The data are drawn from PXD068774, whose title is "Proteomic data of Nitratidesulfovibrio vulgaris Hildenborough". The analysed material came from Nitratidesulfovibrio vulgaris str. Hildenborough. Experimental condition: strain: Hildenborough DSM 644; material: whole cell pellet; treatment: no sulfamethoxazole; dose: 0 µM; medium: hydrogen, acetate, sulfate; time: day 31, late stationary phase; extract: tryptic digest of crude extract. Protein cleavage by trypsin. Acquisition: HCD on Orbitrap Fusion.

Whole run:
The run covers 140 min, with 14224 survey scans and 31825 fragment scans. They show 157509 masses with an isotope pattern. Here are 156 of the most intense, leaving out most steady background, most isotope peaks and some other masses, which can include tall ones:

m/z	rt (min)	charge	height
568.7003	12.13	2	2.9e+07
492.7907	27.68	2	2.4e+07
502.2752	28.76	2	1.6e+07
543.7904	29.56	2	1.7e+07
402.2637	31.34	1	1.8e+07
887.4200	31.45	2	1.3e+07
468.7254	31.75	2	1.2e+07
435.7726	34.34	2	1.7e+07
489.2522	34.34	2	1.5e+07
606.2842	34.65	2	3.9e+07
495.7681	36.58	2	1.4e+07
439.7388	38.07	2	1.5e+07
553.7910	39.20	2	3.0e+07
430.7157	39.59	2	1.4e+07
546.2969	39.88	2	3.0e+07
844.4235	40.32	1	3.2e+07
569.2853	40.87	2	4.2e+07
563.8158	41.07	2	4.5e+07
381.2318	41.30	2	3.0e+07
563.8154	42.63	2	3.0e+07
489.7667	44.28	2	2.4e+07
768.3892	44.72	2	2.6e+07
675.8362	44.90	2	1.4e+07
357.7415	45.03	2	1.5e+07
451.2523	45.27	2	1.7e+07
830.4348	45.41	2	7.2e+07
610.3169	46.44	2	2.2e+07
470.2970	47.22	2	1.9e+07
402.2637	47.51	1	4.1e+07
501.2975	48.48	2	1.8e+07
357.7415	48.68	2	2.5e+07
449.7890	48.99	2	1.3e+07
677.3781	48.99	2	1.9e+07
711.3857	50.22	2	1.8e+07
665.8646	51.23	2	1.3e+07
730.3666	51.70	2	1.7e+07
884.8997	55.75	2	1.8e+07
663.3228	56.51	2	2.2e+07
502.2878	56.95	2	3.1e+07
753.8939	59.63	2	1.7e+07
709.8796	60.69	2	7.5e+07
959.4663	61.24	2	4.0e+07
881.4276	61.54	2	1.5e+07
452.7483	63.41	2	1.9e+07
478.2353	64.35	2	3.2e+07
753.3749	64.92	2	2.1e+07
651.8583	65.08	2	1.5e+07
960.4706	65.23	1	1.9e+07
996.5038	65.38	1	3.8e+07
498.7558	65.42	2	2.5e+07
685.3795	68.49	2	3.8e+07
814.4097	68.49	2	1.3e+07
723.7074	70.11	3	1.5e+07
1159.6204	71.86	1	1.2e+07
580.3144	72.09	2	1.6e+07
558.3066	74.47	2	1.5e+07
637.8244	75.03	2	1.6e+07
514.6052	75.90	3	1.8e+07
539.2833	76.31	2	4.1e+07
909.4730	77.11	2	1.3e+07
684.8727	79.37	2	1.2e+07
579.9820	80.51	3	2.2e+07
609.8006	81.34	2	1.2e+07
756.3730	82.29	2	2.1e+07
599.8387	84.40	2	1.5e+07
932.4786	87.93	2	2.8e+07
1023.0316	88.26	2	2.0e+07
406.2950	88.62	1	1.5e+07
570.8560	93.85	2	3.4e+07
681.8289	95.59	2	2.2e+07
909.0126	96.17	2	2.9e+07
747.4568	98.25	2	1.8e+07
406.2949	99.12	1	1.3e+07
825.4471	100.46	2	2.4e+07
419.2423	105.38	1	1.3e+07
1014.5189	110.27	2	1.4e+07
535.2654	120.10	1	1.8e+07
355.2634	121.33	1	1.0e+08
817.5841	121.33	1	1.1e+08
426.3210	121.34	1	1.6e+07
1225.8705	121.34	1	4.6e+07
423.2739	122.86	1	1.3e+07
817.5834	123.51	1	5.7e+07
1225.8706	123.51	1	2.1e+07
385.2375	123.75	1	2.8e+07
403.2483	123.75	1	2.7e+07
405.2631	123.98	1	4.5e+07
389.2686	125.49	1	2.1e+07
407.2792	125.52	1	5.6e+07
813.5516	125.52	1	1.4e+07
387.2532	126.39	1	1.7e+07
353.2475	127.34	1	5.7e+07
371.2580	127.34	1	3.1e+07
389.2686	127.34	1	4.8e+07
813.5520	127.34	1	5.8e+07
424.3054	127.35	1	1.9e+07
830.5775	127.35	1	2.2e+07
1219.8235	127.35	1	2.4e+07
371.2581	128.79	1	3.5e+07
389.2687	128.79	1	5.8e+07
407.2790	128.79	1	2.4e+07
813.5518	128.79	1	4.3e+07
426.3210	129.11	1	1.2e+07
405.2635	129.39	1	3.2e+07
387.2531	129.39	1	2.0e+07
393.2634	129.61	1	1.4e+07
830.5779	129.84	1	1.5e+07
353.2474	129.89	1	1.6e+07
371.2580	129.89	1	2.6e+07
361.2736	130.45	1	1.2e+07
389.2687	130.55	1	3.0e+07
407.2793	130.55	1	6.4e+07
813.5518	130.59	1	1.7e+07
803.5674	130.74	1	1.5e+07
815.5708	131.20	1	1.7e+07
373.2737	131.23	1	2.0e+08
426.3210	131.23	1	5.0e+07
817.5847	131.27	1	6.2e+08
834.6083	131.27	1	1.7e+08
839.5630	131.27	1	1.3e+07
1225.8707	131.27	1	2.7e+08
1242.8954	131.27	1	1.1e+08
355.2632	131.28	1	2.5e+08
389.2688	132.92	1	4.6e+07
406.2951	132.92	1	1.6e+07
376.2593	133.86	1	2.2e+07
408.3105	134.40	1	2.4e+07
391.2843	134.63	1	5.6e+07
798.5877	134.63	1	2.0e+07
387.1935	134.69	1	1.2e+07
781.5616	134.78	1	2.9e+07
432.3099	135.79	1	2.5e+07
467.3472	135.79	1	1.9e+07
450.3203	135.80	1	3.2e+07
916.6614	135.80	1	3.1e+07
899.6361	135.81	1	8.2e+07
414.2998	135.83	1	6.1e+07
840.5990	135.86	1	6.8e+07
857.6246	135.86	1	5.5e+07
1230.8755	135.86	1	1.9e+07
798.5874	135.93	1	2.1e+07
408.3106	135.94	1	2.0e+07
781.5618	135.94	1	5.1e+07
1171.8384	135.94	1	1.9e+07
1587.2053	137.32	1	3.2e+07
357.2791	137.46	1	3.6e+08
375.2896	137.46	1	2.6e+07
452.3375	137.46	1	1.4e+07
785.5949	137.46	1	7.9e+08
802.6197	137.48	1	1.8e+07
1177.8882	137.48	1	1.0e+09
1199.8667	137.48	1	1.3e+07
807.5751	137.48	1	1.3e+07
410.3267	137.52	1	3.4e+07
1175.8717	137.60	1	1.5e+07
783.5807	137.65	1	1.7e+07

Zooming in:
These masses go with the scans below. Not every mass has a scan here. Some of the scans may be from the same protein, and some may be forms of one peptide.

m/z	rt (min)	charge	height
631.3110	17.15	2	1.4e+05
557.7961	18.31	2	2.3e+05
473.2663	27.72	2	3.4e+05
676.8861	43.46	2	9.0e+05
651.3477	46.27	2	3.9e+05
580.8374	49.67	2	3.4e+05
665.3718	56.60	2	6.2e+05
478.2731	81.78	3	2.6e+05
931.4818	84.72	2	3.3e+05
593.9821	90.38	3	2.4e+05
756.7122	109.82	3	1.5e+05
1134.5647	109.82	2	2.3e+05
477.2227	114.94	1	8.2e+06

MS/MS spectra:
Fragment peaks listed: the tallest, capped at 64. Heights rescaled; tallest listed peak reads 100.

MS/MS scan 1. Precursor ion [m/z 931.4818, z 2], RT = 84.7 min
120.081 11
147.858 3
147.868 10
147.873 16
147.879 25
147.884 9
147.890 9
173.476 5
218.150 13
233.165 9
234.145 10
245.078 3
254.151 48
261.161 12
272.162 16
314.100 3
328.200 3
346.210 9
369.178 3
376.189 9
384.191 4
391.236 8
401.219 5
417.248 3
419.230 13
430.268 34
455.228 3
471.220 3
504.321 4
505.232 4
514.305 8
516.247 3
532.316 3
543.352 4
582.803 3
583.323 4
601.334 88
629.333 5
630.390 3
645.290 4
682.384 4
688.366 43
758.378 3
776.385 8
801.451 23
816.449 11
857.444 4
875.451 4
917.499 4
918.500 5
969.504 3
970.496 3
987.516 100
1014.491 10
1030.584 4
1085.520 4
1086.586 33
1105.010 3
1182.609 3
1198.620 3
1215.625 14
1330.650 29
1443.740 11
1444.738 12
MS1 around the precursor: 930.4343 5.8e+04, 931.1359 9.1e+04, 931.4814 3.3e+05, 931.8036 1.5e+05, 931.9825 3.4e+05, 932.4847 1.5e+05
Peak identities: 218.150: y2 +AK | 346.210: y3 +Q | 417.248: y4 +A | 601.334: y6 +PS | 688.366: y7 +S | 801.451: y8 +L | 987.516: y10 +GE | 1086.586: y11 +V | 1215.625: y12 +E | 1330.650: y13 +D | 1443.740: y14 +L | 272.162: b3 +GTL | 419.230: b4 +F | 532.316: b5 +L | 776.385: b7 +DE | 875.451: b8 +V | 328.200: y3-H2O | 583.323: y6-H2O | 969.504: y10-H2O | 970.496: y10-NH3 | 254.151: b3-H2O | 401.219: b4-H2O | 514.305: b5-H2O | 629.333: b6-H2O | 758.378: b7-H2O | 857.444: b8-H2O | 391.236: a4 | 504.321: a5 | 233.165: internal LF-CO | 245.078: internal DE | 261.161: internal LF | 376.189: internal FLD | 384.191: internal PSAQ | 455.228: internal PSAQA | 505.232: internal FLDE | 120.081: Imm-F | 1444.738: y14 M+1
Match: GTLFLDEVGELSPSAQAK, 0.99
Protein: Nif-specific regulatory protein (nifA-1, Q72AP3)

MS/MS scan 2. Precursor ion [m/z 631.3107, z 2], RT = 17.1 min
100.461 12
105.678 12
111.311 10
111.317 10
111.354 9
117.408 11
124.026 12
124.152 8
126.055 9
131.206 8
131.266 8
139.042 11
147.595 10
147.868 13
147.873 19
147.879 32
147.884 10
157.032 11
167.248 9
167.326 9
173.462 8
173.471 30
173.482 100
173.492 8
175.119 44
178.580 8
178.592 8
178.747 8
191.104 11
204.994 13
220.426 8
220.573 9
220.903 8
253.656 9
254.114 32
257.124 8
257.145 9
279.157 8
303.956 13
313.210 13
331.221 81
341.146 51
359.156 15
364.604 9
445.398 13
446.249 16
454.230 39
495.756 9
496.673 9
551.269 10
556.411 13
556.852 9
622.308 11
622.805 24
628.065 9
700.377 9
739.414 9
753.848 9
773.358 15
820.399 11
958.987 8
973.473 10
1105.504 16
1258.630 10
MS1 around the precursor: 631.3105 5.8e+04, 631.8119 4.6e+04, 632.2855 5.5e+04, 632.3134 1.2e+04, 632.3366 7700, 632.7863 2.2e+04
Peak identities: 175.119: y1 +R | 331.221: y2 +R | 446.249: y3 +D | 495.756: y8++ | 359.156: b3 +(ac)-TQS | 313.210: y2-H2O | 773.358: y6-NH3 | 973.473: y8-NH3 | 551.269: y9-NH3++ | 254.114: b2-H2O | 341.146: b3-H2O | 454.230: b4-H2O | 622.308: p-H2O++ | 622.805: p-NH3++
Match: (ac)-TQSIQTDDRR, 0.99
Protein: Nif-specific regulatory protein (nifA-1, Q72AP3)

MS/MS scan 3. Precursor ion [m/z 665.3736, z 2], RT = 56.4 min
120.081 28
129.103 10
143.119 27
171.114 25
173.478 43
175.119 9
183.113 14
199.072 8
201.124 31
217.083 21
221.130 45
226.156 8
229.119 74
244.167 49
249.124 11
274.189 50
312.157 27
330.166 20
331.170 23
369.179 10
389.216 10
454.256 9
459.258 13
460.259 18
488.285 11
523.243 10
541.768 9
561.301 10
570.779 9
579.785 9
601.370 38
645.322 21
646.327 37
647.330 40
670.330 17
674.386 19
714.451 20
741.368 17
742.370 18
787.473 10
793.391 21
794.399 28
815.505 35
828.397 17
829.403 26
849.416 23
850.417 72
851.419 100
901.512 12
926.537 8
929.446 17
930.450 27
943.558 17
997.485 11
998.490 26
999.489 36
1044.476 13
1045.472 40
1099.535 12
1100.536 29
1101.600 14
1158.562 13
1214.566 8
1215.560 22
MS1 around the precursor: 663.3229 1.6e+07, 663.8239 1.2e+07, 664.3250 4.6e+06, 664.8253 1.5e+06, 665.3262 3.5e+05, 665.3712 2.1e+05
Peak identities: 175.119: y1 +R | 274.189: y2 +V | 389.216: y3 +D | 488.285: y4 +V | 601.370: y5 +L | 714.451: y6 +I | 815.505: y7 +T | 943.558: y8 +Q | 171.114: b2 +LG | 926.537: y8-NH3 | 369.179: b4-H2O | 143.119: a2
Match: LGSEQTILVDVR, 0.99
Protein: Nif-specific regulatory protein (nifA-1, Q72AP3)

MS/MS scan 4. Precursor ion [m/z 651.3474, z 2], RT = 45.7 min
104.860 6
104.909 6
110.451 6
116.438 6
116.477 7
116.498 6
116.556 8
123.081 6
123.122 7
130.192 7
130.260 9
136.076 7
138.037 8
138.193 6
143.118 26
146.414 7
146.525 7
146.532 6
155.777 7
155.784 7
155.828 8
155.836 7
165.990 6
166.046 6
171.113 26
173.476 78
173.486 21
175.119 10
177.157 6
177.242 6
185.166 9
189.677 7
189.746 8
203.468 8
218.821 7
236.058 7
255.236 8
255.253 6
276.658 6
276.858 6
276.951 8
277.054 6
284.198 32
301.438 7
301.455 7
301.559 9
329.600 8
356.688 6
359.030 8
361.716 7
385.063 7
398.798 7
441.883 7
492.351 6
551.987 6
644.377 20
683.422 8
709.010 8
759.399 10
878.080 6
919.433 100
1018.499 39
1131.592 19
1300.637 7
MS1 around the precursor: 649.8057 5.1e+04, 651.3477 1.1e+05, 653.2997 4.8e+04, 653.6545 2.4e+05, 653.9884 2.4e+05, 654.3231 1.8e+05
Peak identities: 175.119: y1 +R | 644.377: y5 | 759.399: y6 +D | 919.433: y7 +C(cam) | 1018.499: y8 +V | 1131.592: y9 +L | 171.113: b2 +AV | 284.198: b3 +L | 143.118: a2
Match: AVLVC(cam)DEQVIR, 0.99
Protein: Nif-specific regulatory protein (nifA-1, Q72AP3)

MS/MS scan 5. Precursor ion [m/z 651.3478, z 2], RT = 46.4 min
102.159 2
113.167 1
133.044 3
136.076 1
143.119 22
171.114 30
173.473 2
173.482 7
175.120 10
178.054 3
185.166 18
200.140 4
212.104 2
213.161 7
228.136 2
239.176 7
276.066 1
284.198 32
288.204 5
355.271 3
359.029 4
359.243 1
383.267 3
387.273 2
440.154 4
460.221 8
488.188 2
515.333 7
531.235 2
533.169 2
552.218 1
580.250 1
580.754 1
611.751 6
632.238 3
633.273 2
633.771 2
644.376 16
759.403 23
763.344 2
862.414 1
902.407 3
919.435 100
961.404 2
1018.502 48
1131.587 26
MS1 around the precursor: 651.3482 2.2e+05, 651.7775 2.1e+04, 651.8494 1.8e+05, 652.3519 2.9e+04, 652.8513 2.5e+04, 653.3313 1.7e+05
The same precursor as scan 4. Recurring here: that scan's b2, b3, y1, y5, y6, y7, y8 and y9.
Peak identities: 175.120: y1 +R | 288.204: y2 +I | 387.273: y3 +V | 515.333: y4 +Q | 644.376: y5 +E | 759.403: y6 +D | 919.435: y7 +C(cam) | 460.221: y7++ | 1018.502: y8 +V | 1131.587: y9 +L | 171.114: b2 +AV | 284.198: b3 +L | 383.267: b4 +V | 902.407: y7-NH3 | 143.119: a2 | 355.271: a4 | 185.166: internal VL-CO | 200.140: internal QV-CO | 213.161: internal VL | 228.136: internal QV | 276.066: internal C(cam)D | 533.169: internal C(cam)DEQ | 133.044: Imm-C(cam)
Match: AVLVC(cam)DEQVIR, 0.99
Protein: Nif-specific regulatory protein (nifA-1, Q72AP3)

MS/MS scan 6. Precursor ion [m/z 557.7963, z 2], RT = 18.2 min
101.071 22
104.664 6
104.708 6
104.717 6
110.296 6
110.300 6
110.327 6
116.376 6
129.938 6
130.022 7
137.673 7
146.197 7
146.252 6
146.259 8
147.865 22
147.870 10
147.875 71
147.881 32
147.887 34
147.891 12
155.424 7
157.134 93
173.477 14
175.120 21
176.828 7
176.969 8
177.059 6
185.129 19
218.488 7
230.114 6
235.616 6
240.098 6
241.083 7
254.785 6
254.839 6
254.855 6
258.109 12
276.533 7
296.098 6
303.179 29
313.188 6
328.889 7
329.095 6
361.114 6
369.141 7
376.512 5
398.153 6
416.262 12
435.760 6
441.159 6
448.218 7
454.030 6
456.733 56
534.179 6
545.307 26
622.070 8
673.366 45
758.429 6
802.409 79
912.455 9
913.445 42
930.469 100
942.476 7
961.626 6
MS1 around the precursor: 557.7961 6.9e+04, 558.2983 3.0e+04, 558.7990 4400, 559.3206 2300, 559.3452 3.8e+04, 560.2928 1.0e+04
Peak identities: 175.120: y1 +R | 303.179: y2 +Q | 416.262: y3 +I | 545.307: y4 +E | 673.366: y5 +Q | 802.409: y6 +E | 930.469: y7 +Q | 185.129: b2 +AI | 313.188: b3 +Q | 912.455: y7-H2O | 913.445: y7-NH3 | 456.733: y7-H2O++ | 157.134: a2 | 230.114: internal QE-CO | 240.098: internal QE-H2O | 258.109: internal QE | 101.071: Imm-Q
Match: AIQEQEIQR, 0.99
Protein: Nif-specific regulatory protein (nifA-1, Q72AP3)

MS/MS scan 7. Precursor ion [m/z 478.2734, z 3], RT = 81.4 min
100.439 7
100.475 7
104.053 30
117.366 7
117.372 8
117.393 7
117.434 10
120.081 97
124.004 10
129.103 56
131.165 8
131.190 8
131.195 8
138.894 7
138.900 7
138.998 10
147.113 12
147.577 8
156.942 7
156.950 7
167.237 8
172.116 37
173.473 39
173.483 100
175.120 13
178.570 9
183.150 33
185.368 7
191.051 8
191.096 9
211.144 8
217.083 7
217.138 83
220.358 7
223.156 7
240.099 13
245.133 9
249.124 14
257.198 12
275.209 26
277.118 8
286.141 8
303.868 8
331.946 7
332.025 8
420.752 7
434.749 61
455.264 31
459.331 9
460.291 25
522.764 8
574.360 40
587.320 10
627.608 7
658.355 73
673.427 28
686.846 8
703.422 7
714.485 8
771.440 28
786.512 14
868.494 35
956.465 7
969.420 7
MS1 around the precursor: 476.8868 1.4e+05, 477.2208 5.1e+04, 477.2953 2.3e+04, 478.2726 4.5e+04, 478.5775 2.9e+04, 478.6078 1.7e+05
Peak identities: 147.113: y1 +K | 275.209: y2 +K | 459.331: y4 +AL | 574.360: y5 +D | 673.427: y6 +V | 786.512: y7 +L | 277.118: b2 +FE | 129.103: y1-H2O | 257.198: y2-H2O | 249.124: a2 | 286.141: internal VDA | 120.081: Imm-F
Match: FEQELLVDALKK, 0.99
Protein: Nif-specific regulatory protein (nifA-1, Q72AP3)

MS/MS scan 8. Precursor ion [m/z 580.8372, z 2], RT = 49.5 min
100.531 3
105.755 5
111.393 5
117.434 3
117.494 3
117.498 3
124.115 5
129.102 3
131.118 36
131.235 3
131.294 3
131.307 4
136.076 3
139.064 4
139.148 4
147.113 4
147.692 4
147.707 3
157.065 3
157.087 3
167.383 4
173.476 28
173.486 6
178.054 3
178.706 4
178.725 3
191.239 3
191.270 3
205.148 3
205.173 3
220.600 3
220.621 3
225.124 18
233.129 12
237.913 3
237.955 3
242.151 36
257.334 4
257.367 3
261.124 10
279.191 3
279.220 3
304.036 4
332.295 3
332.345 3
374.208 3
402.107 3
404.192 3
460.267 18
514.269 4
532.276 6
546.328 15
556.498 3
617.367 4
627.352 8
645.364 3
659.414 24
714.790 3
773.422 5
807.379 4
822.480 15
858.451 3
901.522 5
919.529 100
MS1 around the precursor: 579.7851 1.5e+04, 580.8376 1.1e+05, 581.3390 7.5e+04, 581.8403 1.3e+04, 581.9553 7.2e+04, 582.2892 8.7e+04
Peak identities: 147.113: y1 +K | 546.328: y5 | 659.414: y6 +L | 822.480: y7 +Y | 919.529: y8 +P | 460.267: y8++ | 242.151: b2 +LQ | 773.422: b7 | 129.102: y1-H2O | 901.522: y8-H2O | 225.124: b2-NH3 | 233.129: internal PY-CO | 261.124: internal PY | 374.208: internal PYL | 532.276: internal PYLGT | 645.364: internal PYLGTL | 136.076: Imm-Y
Match: LQPYLGTLQK, 0.99
Protein: Nif-specific regulatory protein (nifA-1, Q72AP3)

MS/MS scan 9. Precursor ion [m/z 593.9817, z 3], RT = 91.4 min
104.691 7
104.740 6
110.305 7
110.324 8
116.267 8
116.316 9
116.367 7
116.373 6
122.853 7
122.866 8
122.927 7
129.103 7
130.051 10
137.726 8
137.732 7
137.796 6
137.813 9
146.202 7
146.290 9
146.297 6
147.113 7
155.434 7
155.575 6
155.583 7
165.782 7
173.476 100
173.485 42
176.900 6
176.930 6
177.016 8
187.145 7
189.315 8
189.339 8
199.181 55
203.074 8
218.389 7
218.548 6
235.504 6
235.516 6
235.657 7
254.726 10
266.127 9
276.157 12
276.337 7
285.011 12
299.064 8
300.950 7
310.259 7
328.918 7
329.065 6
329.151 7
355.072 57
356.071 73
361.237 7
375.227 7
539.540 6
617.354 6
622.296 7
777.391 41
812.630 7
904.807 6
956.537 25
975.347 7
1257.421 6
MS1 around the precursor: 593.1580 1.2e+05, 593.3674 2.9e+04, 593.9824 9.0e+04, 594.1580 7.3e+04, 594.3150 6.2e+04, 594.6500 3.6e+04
Peak identities: 147.113: y1 +K | 276.157: y2 +E | 375.227: y3 +V | 617.354: y5 +EL | 956.537: y8 +PLE | 777.391: y13++ | 129.103: y1-H2O | 199.181: a2
Match: LIC(cam)ATHQPLEELVEK, 0.90
Protein: Nif-specific regulatory protein (nifA-1, Q72AP3)

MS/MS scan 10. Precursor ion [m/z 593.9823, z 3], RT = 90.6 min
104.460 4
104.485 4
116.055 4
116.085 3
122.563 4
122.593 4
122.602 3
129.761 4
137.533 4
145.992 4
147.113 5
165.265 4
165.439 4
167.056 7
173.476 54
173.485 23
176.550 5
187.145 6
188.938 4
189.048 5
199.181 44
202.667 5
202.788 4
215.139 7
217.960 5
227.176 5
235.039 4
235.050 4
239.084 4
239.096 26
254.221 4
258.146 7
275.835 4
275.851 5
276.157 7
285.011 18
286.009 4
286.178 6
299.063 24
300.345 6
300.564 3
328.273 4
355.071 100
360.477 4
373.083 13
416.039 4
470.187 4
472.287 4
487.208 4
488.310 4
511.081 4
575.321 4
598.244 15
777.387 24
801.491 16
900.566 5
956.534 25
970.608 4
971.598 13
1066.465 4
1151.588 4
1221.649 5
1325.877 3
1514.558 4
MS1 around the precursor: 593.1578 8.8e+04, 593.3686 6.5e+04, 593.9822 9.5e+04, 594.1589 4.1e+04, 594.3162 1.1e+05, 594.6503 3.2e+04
Same precursor as scan 9. The peaks in common include that scan's y1, y2, y8 and y13++.
Peak identities: 147.113: y1 +K | 276.157: y2 +E | 488.310: y4 +LV | 956.534: y8 | 1221.649: y10 +HQ | 777.387: y13++ +C(cam)AT | 227.176: b2 +LI | 258.146: y2-H2O | 199.181: a2
Match: LIC(cam)ATHQPLEELVEK, 0.90
Protein: Nif-specific regulatory protein (nifA-1, Q72AP3)

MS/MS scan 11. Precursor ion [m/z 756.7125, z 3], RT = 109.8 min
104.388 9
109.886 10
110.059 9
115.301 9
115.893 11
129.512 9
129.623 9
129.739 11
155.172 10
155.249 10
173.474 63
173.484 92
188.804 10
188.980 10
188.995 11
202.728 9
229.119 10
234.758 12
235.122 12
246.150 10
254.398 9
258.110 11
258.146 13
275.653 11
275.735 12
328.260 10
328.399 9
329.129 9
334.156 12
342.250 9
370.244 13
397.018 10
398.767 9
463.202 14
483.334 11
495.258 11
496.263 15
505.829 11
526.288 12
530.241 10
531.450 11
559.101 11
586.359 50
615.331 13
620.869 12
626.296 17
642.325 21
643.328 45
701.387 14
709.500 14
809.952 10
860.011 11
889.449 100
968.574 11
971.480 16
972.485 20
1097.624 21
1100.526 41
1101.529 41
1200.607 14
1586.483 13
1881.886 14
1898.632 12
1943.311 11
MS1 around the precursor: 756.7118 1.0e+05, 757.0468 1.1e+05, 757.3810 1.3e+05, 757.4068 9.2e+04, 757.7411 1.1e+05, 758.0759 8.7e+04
Peak identities: 495.258: y4 | 642.325: y5 +F | 971.480: y8 +SEL | 1100.526: y9 +E | 530.241: b5 | 643.328: b6 +L | 258.146: y2-NH3 | 626.296: b6-NH3 | 615.331: a6 | 1101.529: y9 M+1
Match: LNC(cam)AALPSELVESELFGYQK, 0.90
Protein: Nif-specific regulatory protein (nifA-1, Q72AP3)
Likely interfering peptide: KAAVILISDGEANVGMDPVTAAK [z=3] - 370.244: b4 | 586.359: y6 | 701.387: y7 | 709.500: b7 | 889.449: y9 | 968.574: b10 | 1097.624: b11

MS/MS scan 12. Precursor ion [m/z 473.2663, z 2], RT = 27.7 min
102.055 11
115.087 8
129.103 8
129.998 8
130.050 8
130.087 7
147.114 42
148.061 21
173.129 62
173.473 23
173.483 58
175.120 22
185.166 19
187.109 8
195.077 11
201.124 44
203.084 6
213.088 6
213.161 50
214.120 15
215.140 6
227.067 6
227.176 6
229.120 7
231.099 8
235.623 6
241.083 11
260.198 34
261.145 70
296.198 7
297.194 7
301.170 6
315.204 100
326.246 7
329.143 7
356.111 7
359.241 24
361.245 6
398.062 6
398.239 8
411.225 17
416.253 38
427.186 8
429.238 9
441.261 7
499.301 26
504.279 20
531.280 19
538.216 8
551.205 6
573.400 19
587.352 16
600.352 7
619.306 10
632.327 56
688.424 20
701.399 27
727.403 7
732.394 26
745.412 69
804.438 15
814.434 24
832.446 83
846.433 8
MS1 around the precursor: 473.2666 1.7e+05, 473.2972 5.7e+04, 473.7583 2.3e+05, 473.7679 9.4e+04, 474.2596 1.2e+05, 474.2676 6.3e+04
Peak identities: 147.114: y1 +K | 315.204: y3 +PA | 416.253: y4 +T | 531.280: y5 +D | 632.327: y6 +T | 745.412: y7 +L | 832.446: y8 +S | 201.124: b2 +LS | 129.103: y1-H2O | 130.087: y1-NH3 | 297.194: y3-H2O | 398.239: y4-H2O | 727.403: y7-H2O | 814.434: y8-H2O | 296.198: b3-H2O | 173.129: a2 | 215.140: internal LT
Match: LSLTDTPAK, 0.99
Protein: Nif-specific regulatory protein (nifA-1, Q72AP3)

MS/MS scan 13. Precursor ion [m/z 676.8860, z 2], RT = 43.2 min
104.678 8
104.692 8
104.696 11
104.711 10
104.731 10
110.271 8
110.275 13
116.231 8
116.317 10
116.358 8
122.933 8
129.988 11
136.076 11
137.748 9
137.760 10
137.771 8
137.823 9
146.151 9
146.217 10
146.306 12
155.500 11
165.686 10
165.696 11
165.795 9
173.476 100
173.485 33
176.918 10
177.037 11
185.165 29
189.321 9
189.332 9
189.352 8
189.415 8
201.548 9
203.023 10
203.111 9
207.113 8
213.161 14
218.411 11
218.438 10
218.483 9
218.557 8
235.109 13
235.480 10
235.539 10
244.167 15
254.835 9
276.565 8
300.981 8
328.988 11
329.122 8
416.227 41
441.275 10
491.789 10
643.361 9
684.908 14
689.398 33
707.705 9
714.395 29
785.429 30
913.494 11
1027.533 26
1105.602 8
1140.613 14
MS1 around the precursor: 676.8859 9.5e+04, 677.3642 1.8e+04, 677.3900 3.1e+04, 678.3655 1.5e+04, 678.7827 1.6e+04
Peak identities: 416.227: y4 | 643.361: y6 +QV | 714.395: y7 +A | 785.429: y8 +A | 913.494: y9 +Q | 1027.533: y10 +N | 1140.613: y11 +L | 213.161: b2 +LV | 185.165: a2
Match: LVLNQAAQVGPSR, 0.99
Protein: Nif-specific regulatory protein (nifA-1, Q72AP3)

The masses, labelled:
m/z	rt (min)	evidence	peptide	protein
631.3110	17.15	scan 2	(ac)-TQSIQTDDRR	nifA-1
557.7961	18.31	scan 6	AIQEQEIQR	nifA-1
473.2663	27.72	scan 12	LSLTDTPAK	nifA-1
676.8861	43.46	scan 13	LVLNQAAQVGPSR	nifA-1
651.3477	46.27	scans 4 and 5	AVLVC(cam)DEQVIR	nifA-1
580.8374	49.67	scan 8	LQPYLGTLQK	nifA-1
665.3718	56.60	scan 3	LGSEQTILVDVR	nifA-1
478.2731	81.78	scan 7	FEQELLVDALKK	nifA-1
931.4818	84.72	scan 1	GTLFLDEVGELSPSAQAK	nifA-1
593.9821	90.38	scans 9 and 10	LIC(cam)ATHQPLEELVEK	nifA-1
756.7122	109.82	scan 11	LNC(cam)AALPSELVESELFGYQK	nifA-1
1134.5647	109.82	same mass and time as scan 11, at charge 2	LNC(cam)AALPSELVESELFGYQK	nifA-1
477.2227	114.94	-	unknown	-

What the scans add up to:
- Scans 1, 2, 3, 4, 5, 6, 7, 8, 9, 10, 11, 12 and 13: 11 peptides of Nif-specific regulatory protein (nifA-1, Q72AP3). These scans cover residues 2-21, 66-74, 219-231, 265-284, 304-321, 325-360, 437-447 and 476-487 of its 529 residues.